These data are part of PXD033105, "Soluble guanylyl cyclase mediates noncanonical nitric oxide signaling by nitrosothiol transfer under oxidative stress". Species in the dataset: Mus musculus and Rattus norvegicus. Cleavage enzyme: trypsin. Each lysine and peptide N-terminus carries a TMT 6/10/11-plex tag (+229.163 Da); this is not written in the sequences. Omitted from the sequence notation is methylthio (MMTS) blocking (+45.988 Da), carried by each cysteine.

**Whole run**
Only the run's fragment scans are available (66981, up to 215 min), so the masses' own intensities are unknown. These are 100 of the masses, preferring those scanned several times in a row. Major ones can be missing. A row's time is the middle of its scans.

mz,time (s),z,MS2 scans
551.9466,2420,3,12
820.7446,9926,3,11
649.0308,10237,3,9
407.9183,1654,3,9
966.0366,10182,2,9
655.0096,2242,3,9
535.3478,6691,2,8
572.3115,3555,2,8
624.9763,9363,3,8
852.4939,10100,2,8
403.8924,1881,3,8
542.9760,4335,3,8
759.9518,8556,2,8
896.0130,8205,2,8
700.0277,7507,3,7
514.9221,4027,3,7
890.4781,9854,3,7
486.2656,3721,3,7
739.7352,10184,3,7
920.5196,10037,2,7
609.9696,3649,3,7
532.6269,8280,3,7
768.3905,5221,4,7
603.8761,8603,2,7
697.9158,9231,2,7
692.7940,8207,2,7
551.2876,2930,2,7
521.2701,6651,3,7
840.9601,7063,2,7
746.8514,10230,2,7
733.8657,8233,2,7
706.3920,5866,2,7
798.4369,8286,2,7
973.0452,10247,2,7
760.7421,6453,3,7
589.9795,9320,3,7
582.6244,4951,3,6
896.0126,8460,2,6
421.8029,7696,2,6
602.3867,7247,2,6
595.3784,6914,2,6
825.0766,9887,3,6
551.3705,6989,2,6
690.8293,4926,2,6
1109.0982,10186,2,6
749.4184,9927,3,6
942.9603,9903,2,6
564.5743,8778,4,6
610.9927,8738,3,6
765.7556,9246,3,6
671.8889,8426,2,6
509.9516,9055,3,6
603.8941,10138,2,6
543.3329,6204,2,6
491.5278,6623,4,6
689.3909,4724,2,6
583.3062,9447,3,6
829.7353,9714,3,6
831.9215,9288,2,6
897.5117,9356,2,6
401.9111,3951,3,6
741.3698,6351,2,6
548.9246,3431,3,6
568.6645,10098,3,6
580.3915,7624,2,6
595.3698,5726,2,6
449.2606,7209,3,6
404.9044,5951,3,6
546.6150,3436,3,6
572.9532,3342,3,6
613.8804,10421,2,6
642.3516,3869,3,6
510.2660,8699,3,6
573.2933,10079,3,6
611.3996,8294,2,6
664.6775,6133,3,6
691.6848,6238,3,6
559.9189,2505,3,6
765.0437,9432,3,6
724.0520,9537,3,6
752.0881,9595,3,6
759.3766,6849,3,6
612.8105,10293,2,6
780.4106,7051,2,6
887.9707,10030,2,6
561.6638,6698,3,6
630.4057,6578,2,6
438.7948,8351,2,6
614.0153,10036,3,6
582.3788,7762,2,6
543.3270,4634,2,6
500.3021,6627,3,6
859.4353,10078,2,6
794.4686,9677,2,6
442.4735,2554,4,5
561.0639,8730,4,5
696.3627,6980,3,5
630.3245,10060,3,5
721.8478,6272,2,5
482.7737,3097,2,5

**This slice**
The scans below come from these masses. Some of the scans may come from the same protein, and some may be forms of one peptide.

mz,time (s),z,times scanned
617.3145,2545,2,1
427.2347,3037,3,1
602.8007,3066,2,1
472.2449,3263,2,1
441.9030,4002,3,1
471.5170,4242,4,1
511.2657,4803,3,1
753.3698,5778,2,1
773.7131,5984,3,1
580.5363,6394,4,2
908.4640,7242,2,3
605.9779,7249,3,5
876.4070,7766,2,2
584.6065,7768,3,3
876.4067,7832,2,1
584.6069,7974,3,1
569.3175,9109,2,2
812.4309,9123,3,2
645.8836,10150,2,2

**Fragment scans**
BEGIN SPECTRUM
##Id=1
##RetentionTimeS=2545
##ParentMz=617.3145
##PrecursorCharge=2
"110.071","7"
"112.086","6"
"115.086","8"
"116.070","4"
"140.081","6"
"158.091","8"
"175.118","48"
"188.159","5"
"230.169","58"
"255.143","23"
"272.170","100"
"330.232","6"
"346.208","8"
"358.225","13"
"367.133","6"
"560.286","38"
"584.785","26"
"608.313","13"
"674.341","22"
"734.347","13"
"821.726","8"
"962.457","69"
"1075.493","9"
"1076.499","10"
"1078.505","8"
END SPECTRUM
Top hit: QSDSSVEPR [99%]
Ion assignments:
112.086  imm. R-NH3
158.091  y1-NH3
175.118  y1
230.169  cleaved tag
255.143  y2-NH3
272.170  y2
330.232  a1
358.225  b1
560.286  b3
608.313  parent-H2O^2
674.341  y6
734.347  b5
962.457  b7

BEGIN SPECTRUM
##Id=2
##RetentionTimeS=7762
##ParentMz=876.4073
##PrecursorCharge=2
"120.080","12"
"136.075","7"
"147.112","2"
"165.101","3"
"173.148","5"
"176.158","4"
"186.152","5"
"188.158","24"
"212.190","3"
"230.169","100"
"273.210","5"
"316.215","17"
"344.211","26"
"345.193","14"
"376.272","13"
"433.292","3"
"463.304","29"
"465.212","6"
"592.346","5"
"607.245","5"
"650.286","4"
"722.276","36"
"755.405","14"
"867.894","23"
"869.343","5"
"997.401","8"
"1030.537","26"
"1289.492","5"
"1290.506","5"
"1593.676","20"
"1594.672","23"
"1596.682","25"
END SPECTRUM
Top hit: NCNDFQYESK [99%]
Ion assignments:
120.080  imm. F
136.075  imm. Y
230.169  cleaved tag
316.215  a1
344.211  b1
376.272  y1
463.304  y2
465.212  a2
592.346  y3
607.245  b3
722.276  b4
755.405  y4
867.894  parent-NH3^2
869.343  b5
997.401  b6
1030.537  y6
1289.492  b8
1290.506  b8+i

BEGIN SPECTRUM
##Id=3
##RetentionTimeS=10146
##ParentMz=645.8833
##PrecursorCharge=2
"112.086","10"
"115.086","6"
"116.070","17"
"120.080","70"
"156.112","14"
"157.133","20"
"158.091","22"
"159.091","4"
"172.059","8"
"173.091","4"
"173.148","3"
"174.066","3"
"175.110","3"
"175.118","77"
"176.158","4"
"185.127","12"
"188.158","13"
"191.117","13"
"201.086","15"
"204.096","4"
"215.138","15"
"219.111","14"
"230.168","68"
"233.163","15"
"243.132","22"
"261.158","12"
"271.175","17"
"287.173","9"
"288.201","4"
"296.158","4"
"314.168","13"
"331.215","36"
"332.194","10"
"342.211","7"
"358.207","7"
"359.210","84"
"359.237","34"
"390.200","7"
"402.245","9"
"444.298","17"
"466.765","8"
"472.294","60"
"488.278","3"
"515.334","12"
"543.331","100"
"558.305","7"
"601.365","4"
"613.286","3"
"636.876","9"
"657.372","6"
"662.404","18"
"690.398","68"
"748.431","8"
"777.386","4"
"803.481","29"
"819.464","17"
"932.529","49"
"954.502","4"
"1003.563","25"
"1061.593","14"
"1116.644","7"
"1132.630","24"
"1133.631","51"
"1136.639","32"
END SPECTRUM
Top hit: ELAFLEALR [99%]
Ion assignments:
112.086  imm. R-NH3
120.080  imm. F
157.133  int LA-CO
158.091  y1-NH3
173.091  int EA-CO
175.118  y1
185.127  int LA
191.117  int AF-CO
201.086  int EA
215.138  int LE-CO
219.111  int AF
230.168  cleaved tag
233.163  int FL-CO
243.132  int LE
261.158  int FL
271.175  y2-NH3
288.201  y2
296.158  int LEA-H2O
314.168  int LEA
331.215  a1
332.194  int LAF
342.211  y3-NH3
359.210  b1
359.237  y3
390.200  int FLE
444.298  a2
472.294  b2
488.278  y4
515.334  a3
543.331  b3
601.365  y5
636.876  parent-H2O^2
662.404  a4
690.398  b4
748.431  y6
803.481  b5
819.464  y7
932.529  b6
1003.563  b7
1116.644  b8

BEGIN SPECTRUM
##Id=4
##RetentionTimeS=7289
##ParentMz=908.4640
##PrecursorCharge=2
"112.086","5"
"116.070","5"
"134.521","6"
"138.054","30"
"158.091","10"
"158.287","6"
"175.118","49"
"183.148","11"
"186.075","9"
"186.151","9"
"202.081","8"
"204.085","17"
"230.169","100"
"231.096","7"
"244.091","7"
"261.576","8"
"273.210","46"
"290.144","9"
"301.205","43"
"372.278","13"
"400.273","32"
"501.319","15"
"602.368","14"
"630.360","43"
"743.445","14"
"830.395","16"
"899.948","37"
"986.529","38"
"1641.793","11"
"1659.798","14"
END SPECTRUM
Top hit: AVTELNEPLSNEDR [99%]
Ion assignments:
112.086  imm. R-NH3
158.091  y1-NH3
175.118  y1
202.081  int SN
230.169  cleaved tag
231.096  int TE
244.091  int NE
273.210  a1
290.144  y2
301.205  b1
372.278  a2
400.273  b2
501.319  b3
602.368  a4
630.360  b4
743.445  b5
830.395  y7
899.948  parent-NH3^2
986.529  b7
1641.793  b13

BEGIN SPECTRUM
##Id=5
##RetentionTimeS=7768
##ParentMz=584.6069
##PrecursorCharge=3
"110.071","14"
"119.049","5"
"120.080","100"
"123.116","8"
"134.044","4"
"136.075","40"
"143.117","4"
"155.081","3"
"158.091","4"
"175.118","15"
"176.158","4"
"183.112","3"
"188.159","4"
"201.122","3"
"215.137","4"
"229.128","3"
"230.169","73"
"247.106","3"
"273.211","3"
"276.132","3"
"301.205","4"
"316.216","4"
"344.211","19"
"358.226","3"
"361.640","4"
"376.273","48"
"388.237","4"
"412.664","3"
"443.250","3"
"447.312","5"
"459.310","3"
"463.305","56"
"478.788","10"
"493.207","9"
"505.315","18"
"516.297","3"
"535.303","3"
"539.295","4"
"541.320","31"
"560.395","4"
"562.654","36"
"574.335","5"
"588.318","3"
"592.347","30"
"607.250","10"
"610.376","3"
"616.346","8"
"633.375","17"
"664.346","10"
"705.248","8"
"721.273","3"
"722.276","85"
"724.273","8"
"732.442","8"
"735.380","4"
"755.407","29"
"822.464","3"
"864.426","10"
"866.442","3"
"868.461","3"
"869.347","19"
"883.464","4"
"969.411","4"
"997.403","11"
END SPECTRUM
The same neutral mass as scan 2, in a different charge state and at about the same time. The peaks in common include scan 2's b3, b4, b5, b6, y1, y2, y3 and y4.
Top hit: NCNDFQYESK [99%]
Ion assignments:
120.080  imm. F
136.075  imm. Y
230.169  cleaved tag
276.132  int FQ
316.216  a1
344.211  b1
376.273  y1
463.305  y2
493.207  b2
574.335  y3-H2O
592.347  y3
607.250  b3
705.248  b4-NH3
722.276  b4
755.407  y4
866.442  y5-NH3
869.347  b5
883.464  y5
969.411  a6
997.403  b6

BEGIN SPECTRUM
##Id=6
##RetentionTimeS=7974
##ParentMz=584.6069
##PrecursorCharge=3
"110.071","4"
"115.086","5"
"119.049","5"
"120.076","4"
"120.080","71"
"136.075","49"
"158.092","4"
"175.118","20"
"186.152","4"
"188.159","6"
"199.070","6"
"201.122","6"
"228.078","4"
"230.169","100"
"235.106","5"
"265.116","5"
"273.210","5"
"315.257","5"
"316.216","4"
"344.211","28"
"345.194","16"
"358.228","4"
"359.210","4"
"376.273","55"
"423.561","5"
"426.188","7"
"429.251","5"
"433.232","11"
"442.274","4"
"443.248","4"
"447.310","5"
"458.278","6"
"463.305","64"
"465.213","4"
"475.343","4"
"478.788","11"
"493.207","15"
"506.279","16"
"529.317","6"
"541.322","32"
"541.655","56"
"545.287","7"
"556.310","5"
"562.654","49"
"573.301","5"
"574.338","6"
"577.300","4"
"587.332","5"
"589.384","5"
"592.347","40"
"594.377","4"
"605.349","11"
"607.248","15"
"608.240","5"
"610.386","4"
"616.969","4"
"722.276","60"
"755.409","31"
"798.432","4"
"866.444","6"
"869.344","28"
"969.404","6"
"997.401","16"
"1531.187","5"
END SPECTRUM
The same precursor as scan 5, but 3 min later. Recurring here: that scan's b3, b4, b5, b6, y1, y2, y3 and y4.
Top hit: NCNDFQYESK [99%]
Ion assignments:
120.080  imm. F
136.075  imm. Y
230.169  cleaved tag
316.216  a1
344.211  b1
376.273  y1
433.232  y5-H2O^2
463.305  y2
465.213  a2
493.207  b2
574.338  y3-H2O
592.347  y3
607.248  b3
722.276  b4
755.409  y4
866.444  y5-NH3
869.344  b5
969.404  a6
997.401  b6

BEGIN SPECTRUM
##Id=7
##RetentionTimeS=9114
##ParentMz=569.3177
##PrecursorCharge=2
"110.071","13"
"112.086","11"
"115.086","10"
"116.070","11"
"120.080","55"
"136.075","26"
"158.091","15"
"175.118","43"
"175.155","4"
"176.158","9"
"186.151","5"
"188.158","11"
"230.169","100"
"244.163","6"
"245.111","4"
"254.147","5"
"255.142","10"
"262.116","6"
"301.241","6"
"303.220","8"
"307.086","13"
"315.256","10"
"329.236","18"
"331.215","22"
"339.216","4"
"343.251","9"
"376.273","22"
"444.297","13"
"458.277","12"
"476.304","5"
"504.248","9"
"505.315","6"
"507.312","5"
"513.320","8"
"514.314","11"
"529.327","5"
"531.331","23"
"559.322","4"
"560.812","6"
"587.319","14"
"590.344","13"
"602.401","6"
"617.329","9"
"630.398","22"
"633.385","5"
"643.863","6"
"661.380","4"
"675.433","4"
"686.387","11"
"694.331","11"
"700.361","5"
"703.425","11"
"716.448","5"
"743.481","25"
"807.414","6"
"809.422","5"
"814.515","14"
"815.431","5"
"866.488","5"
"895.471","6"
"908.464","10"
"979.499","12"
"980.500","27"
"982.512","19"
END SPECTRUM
Top hit: TLSVLACR [99%]
Ion assignments:
112.086  imm. R-NH3
158.091  y1-NH3
175.118  y1
230.169  cleaved tag
303.220  a1
307.086  y2-NH3
331.215  b1
444.297  b2
513.320  b3-H2O
531.331  b3
602.401  a4
630.398  b4
694.331  y6
743.481  b5
807.414  y7
814.515  b6
Probably mixed in: IDEVEEM(+15.99)LTNNR (3+, m/z 569.95): b2 458.277, y4 504.248, b3 587.319, y5 617.329, b4 686.387, b5 815.431

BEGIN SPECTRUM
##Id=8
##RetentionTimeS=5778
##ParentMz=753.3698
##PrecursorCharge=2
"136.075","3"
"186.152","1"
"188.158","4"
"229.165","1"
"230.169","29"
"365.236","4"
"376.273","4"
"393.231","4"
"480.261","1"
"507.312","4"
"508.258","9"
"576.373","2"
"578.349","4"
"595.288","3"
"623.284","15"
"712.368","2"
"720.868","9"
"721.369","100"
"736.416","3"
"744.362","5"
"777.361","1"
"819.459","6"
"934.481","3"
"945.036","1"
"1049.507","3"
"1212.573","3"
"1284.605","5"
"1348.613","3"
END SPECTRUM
Top hit: YDDM(+15.99)ASAMK [99%]
Ion assignments:
136.075  imm. Y
230.169  cleaved tag
365.236  a1
376.273  y1
393.231  b1
480.261  a2
507.312  y2
508.258  b2
578.349  y3
595.288  a3
623.284  b3
721.369  parent-CH4SO^2
736.416  y5
744.362  parent-H2O^2
777.361  b5-CH4SO
819.459  y6-CH4SO
934.481  y7-CH4SO
1049.507  y8-CH4SO

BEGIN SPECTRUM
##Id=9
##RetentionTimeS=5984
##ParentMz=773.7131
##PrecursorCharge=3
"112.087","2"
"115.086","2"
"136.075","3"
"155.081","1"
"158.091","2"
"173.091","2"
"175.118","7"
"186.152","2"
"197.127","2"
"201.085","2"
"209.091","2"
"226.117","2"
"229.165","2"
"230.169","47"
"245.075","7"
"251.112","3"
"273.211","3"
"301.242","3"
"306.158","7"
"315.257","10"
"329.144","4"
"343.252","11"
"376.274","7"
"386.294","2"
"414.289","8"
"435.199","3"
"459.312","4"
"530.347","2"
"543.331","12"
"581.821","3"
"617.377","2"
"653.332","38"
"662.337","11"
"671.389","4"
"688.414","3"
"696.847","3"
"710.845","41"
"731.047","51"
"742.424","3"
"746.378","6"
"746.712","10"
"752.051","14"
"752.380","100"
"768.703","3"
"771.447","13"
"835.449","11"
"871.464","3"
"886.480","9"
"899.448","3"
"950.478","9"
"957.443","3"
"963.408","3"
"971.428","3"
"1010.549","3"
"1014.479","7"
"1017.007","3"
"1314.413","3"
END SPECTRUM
Top hit: LAEQAERYDDM(+15.99)ASAM(+15.99)K [99%]
Ion assignments:
112.087  imm. R-NH3
136.075  imm. Y
230.169  cleaved tag
315.257  a1
329.144  int AEQ
343.252  b1
376.274  y1
386.294  a2
414.289  b2
435.199  int RYD
459.312  y2-CH4SO
530.347  y3-CH4SO
543.331  b3
617.377  y4-CH4SO
653.332  b9^2
671.389  b4
688.414  y5-CH4SO
710.845  b10^2
742.424  b5
752.380  parent-CH4SO^3
835.449  y6-CH4SO
871.464  b6
899.448  y6
950.478  y7-CH4SO
1010.549  b7-NH3
1014.479  y7

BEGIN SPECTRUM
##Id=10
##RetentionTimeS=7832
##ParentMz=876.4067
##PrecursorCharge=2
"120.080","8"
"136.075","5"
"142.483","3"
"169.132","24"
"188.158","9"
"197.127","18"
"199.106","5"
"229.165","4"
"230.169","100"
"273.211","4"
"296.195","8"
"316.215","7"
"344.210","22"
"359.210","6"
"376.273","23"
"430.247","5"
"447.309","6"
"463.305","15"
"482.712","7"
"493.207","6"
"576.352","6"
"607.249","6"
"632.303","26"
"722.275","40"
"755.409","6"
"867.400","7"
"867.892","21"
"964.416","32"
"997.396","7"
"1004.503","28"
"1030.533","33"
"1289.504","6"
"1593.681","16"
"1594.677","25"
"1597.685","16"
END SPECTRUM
Same neutral mass as scan 5, at another charge. Shared peaks include scan 5's b1, b2, b3, b4, b6, y1, y2 and y4.
Top hit: NCNDFQYESK [99%]
Ion assignments:
120.080  imm. F
136.075  imm. Y
230.169  cleaved tag
316.215  a1
344.210  b1
376.273  y1
463.305  y2
493.207  b2
607.249  b3
722.275  b4
755.409  y4
867.400  parent-H2O^2
867.892  parent-NH3^2
997.396  b6
1030.533  y6
1289.504  b8

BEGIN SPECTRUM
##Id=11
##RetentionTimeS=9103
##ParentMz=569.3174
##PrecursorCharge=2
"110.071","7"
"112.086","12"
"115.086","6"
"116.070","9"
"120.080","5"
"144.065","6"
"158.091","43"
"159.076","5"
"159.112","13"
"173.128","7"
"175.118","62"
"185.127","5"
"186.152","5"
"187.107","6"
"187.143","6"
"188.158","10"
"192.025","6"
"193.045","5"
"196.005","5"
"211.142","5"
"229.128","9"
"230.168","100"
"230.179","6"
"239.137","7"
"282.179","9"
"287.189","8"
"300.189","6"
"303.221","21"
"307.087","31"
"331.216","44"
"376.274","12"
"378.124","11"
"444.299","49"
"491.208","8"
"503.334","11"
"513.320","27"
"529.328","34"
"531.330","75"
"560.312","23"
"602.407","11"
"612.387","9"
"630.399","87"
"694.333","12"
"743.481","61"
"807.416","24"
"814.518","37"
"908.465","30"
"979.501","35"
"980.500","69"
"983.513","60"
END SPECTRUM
The same precursor as scan 7 and at about the same time. Recurring here: that scan's b2, b3, b4, b5, b6, y1, y6 and y7.
Top hit: TLSVLACR [99%]
Ion assignments:
112.086  imm. R-NH3
158.091  y1-NH3
159.112  int SV-CO
175.118  y1
185.127  int LA
187.107  int SV
230.168  cleaved tag
282.179  int LSV-H2O
300.189  int LSV
303.221  a1
307.087  y2-NH3
331.216  b1
378.124  y3-NH3
444.299  b2
491.208  y4-NH3
503.334  a3
513.320  b3-H2O
531.330  b3
560.312  parent-H2O^2
602.407  a4
612.387  b4-H2O
630.399  b4
694.333  y6
743.481  b5
807.416  y7
814.518  b6

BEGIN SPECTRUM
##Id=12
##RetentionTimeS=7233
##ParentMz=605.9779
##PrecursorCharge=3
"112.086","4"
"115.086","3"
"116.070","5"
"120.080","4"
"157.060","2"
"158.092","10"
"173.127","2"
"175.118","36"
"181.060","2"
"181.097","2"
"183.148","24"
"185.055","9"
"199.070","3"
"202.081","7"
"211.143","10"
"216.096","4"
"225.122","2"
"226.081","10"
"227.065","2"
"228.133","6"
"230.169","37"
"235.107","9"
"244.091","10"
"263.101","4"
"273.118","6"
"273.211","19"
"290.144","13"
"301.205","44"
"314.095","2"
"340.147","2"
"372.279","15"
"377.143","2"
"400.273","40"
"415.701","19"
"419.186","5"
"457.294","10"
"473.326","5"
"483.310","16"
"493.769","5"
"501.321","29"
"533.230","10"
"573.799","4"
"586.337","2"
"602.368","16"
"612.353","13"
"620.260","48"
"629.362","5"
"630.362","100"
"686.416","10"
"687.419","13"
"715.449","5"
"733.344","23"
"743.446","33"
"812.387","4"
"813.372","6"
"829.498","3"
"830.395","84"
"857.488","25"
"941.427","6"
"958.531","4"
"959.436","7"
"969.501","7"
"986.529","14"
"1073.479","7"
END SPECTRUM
Same neutral mass as scan 4, in a different charge state. Recurring here: scan 4's b2, b3, b4, b5, b7, y1, y2 and y7.
Top hit: AVTELNEPLSNEDR [99%]
Ion assignments:
112.086  imm. R-NH3
158.092  y1-NH3
175.118  y1
183.148  int PL-CO
202.081  int SN
211.143  int PL
216.096  int NE-CO
226.081  int NE-H2O
228.133  int LN
230.169  cleaved tag
244.091  int NE
273.118  y2-NH3
273.211  a1
290.144  y2
301.205  b1
372.279  a2
400.273  b2
415.701  y7^2
419.186  y3
473.326  a3
483.310  b3-H2O
501.321  b3
533.230  y4
602.368  a4
612.353  b4-H2O
620.260  y5
630.362  b4
715.449  a5
733.344  y6
743.446  b5
812.387  y7-H2O
813.372  y7-NH3
829.498  a6
830.395  y7
857.488  b6
941.427  y8-H2O
958.531  a7
959.436  y8
969.501  b7-NH3
986.529  b7
1073.479  y9

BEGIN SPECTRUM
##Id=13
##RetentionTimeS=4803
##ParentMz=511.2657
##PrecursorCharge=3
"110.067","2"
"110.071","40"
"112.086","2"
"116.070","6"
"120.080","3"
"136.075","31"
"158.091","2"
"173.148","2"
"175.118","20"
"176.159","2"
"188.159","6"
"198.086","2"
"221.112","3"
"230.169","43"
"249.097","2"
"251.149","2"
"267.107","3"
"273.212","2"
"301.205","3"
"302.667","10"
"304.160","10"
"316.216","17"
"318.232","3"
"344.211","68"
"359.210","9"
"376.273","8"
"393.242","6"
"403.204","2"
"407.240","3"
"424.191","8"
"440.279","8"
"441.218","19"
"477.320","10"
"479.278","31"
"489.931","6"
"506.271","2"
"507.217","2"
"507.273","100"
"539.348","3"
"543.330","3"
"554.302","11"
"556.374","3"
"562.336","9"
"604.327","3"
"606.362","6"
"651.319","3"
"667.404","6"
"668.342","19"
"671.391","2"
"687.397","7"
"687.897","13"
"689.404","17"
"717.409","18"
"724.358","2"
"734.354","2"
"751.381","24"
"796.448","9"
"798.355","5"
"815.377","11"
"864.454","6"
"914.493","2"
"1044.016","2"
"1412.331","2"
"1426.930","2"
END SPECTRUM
Top hit: NYPIM(+15.99)NLHER [99%]
Ion assignments:
110.071  imm. H
112.086  imm. R-NH3
136.075  imm. Y
158.091  y1-NH3
175.118  y1
221.112  y3^2
230.169  cleaved tag
249.097  int HE-H2O
251.149  int LH
267.107  int HE
304.160  y2
316.216  a1
344.211  b1
424.191  y3-NH3
441.218  y3
479.278  a2
489.931  parent-CH4SO^3
507.273  b2
554.302  y4
604.327  b3
651.319  y5-NH3
668.342  y5
717.409  b4
751.381  y6-CH4SO
798.355  y6-NH3
815.377  y6
914.493  b6-CH4SO

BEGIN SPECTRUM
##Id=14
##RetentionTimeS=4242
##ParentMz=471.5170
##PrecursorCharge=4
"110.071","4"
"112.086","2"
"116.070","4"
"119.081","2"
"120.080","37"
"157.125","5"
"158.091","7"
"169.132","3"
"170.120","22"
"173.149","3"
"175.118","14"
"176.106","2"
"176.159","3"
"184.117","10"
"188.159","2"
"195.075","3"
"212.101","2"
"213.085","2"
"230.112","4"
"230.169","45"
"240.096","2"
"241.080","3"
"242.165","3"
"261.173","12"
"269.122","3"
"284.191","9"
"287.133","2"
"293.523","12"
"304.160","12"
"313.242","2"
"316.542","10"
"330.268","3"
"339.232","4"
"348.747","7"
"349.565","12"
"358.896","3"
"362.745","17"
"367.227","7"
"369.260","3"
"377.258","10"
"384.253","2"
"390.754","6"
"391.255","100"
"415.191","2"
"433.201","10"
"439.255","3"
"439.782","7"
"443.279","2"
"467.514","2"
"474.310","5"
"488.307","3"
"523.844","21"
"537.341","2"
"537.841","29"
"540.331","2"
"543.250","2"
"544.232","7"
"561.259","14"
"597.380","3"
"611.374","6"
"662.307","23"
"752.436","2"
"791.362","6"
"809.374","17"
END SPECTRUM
Top hit: HKGPPVFTQEER [99%]
Ion assignments:
110.071  imm. H
112.086  imm. R-NH3
120.080  imm. F
158.091  y1-NH3
175.118  y1
184.117  b1^2
212.101  int TQ-H2O
230.112  int TQ
230.169  cleaved tag
242.165  b2^3
261.173  b3^3
287.133  y2-NH3
293.523  b4^3
304.160  y2
339.232  a1
358.896  b6^3
362.745  b2^2
367.227  b1
391.255  b3^2
415.191  y3-H2O
433.201  y3
439.782  b4^2
488.307  b5^2
537.841  b6^2
543.250  y4-H2O
544.232  y4-NH3
561.259  y4
611.374  b7^2
662.307  y5
791.362  y6-H2O
809.374  y6

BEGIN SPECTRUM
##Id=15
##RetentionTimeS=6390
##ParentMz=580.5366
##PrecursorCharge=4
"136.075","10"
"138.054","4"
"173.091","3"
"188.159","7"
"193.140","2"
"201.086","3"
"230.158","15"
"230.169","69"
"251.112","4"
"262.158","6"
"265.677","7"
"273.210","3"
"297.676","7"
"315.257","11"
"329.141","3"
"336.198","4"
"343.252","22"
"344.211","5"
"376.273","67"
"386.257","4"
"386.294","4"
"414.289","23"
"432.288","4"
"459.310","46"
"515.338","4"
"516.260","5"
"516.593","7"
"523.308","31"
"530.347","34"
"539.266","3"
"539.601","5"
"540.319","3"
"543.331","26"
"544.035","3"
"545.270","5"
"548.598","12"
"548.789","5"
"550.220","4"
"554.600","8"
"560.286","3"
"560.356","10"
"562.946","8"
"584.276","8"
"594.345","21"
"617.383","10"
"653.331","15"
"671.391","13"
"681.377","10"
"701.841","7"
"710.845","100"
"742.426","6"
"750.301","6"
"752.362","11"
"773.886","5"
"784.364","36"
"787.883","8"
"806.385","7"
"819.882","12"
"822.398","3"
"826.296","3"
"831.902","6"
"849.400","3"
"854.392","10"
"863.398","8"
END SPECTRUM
Same neutral mass as scan 9, in a different charge state, but 7 min later. Recurring here: that scan's b1, b2, b3, b4, b5, b9^2, b10^2 and y1.
Top hit: LAEQAERYDDM(+15.99)ASAM(+15.99)K [99%]
Ion assignments:
136.075  imm. Y
173.091  int AE-CO
201.086  int AE
230.158  y2-CH4SO^2
230.169  cleaved tag
262.158  y2^2
265.677  y3-CH4SO^2
297.676  y3^2
315.257  a1
329.141  int AEQ
343.252  b1
376.273  y1
386.294  a2
414.289  b2
459.310  y2-CH4SO
515.338  a3
523.308  y2
530.347  y3-CH4SO
543.331  b3
550.220  int RYDD
594.345  y3
617.383  y4-CH4SO
653.331  b9^2
671.391  b4
681.377  y4
701.841  b10-H2O^2
710.845  b10^2
742.426  b5
784.364  b11^2
819.882  b12^2
854.392  b13-H2O^2
863.398  b13^2

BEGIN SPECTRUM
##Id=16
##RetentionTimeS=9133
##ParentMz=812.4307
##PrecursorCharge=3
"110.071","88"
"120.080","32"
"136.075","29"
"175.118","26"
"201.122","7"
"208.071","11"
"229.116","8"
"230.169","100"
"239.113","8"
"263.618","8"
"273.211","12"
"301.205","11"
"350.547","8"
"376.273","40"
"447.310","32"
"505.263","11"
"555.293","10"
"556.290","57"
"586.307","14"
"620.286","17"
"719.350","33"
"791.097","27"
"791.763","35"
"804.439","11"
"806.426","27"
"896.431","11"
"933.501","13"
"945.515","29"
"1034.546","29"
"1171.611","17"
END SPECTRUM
Top hit: AM(+15.99)GDYLIVGVHTDEEIAK [99%]
Ion assignments:
110.071  imm. H
136.075  imm. Y
230.169  cleaved tag
239.113  int HT
273.211  a1
301.205  b1
376.273  y1
447.310  y2
505.263  b3
556.290  b4-CH4SO
586.307  y8^2
620.286  b4
719.350  b5-CH4SO
791.097  parent-CH4SO^3
806.426  parent-H2O^3
896.431  b6
933.501  y6
945.515  b7-CH4SO
1034.546  y7
1171.611  y8

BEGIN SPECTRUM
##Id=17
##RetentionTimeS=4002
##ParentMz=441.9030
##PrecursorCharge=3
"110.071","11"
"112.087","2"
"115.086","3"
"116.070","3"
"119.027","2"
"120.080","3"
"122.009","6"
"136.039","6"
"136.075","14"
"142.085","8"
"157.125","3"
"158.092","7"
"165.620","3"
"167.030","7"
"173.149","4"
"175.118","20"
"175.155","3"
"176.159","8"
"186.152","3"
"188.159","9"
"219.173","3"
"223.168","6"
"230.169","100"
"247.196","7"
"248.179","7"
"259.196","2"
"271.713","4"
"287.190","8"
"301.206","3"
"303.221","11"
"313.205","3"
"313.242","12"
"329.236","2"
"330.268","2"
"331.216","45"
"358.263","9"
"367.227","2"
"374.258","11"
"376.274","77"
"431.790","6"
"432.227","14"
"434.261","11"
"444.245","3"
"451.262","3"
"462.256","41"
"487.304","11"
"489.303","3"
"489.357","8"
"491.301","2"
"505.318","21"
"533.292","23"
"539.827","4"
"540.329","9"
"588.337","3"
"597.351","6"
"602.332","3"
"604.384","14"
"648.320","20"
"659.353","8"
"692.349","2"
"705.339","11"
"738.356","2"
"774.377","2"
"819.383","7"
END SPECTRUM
Top hit: TMADGNEK [99%]
Ion assignments:
230.169  cleaved tag
303.221  a1
331.216  b1
358.263  y1-H2O
376.274  y1
434.261  a2
444.245  b2-H2O
462.256  b2
487.304  y2-H2O
505.318  y2
533.292  b3
602.332  y3-NH3
648.320  b4
659.353  y4-NH3
705.339  b5
774.377  y5-NH3
819.383  b6

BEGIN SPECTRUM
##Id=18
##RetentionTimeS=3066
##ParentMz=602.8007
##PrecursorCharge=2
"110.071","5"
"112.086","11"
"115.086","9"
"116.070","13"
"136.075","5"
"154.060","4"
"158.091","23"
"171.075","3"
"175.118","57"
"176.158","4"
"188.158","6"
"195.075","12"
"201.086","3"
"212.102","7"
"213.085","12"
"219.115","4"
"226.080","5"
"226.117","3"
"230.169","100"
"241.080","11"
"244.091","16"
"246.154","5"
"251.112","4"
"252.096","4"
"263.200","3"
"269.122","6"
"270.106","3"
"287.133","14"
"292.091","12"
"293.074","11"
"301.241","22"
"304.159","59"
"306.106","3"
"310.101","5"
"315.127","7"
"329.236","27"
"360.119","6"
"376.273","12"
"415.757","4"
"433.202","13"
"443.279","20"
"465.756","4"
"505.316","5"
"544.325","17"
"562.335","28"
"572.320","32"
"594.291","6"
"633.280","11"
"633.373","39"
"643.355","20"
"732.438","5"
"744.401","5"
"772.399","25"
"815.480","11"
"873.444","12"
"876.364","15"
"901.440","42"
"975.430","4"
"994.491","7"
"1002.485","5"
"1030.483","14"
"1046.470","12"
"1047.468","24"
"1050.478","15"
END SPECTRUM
Top hit: VNEAEEER [99%]
Ion assignments:
112.086  imm. R-NH3
158.091  y1-NH3
175.118  y1
201.086  int EA
226.080  int NE-H2O
230.169  cleaved tag
244.091  int NE
287.133  y2-NH3
301.241  a1
304.159  y2
315.127  int NEA
329.236  b1
433.202  y3
443.279  b2
544.325  a3
572.320  b3
594.291  parent-NH3^2
633.280  y5
643.355  b4
744.401  a5
772.399  b5
873.444  a6
876.364  y7
901.440  b6
1002.485  a7
1030.483  b7

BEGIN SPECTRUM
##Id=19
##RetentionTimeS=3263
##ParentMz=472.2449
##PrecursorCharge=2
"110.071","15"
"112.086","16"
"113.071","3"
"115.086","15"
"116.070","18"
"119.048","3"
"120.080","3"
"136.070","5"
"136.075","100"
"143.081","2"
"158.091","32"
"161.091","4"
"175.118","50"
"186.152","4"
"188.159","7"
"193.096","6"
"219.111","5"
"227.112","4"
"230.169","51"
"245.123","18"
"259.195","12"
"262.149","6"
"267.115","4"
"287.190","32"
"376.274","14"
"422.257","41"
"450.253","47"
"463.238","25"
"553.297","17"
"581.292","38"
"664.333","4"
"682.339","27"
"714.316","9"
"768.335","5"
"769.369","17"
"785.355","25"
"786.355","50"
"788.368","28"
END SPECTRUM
Top hit: unassigned

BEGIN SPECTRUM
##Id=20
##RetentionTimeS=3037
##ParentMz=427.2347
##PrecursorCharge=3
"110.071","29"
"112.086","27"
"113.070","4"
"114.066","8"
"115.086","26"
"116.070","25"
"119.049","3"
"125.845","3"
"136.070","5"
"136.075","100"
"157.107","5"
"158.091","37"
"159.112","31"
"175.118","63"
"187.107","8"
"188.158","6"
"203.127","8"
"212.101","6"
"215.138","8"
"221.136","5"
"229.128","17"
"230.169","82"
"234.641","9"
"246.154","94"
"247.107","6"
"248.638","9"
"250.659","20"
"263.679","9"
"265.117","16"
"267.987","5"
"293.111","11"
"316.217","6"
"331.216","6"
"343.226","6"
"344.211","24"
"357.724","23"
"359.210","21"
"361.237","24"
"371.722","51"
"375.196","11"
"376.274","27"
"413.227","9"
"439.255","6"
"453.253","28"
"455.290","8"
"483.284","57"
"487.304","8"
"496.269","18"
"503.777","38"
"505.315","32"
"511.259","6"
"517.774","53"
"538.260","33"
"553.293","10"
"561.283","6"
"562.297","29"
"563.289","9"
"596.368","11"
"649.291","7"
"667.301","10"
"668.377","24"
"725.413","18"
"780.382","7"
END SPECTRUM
Top hit: NRLEYEAR [99%]
Ion assignments:
112.086  imm. R-NH3
136.075  imm. Y
157.107  y1-H2O
158.091  y1-NH3
175.118  y1
229.128  y2-NH3
230.169  cleaved tag
246.154  y2
250.659  b2^2
265.117  int EY-CO
293.111  int EY
316.217  a1
344.211  b1
371.722  b4^2
375.196  y3
453.253  b5^2
483.284  b2-NH3
517.774  b6^2
538.260  y4
553.293  b7^2
562.297  int RLEY
596.368  b3-NH3
649.291  y5-H2O
667.301  y5
725.413  b4-NH3
780.382  y6

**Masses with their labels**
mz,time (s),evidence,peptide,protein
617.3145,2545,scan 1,QSDSSVEPR,Slc35f6
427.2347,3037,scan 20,NRLEYEAR,Pcyt2
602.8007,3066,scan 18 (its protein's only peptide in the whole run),VNEAEEER,Sh3bp5l (rests on one peptide)
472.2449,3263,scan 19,unknown,-
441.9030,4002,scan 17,TMADGNEK,Ywhah
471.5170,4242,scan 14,HKGPPVFTQEER,Pcyt2
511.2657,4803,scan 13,NYPIM(+15.99)NLHER,Pcyt2
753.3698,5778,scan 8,YDDM(+15.99)ASAMK,Ywhah
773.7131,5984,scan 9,LAEQAERYDDM(+15.99)ASAM(+15.99)K,Ywhah
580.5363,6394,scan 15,LAEQAERYDDM(+15.99)ASAM(+15.99)K,Ywhah
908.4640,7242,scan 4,AVTELNEPLSNEDR,Ywhah
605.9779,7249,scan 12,AVTELNEPLSNEDR,Ywhah
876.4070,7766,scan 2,NCNDFQYESK,Ywhah
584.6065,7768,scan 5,NCNDFQYESK,Ywhah
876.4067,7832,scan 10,NCNDFQYESK,Ywhah
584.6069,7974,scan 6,NCNDFQYESK,Ywhah
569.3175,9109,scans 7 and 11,TLSVLACR,Pcyt2
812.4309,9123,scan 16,AM(+15.99)GDYLIVGVHTDEEIAK,Pcyt2
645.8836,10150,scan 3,ELAFLEALR,Pcyt2

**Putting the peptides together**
- Scans 2, 4, 5, 6, 8, 9, 10, 12, 15 and 17: 5 peptides of 14-3-3 protein eta (Ywhah, P68511, Rattus norvegicus). These scans cover residues 13-42, 70-77 and 111-120 of its 246 residues.
- Scans 3, 7, 11, 13, 14, 16 and 20: 6 peptides of Ethanolamine-phosphate cytidylyltransferase (Pcyt2, O88637, Rattus norvegicus). These scans cover residues 47-76, 280-297, 370-377 and 385-393 of its 404 residues.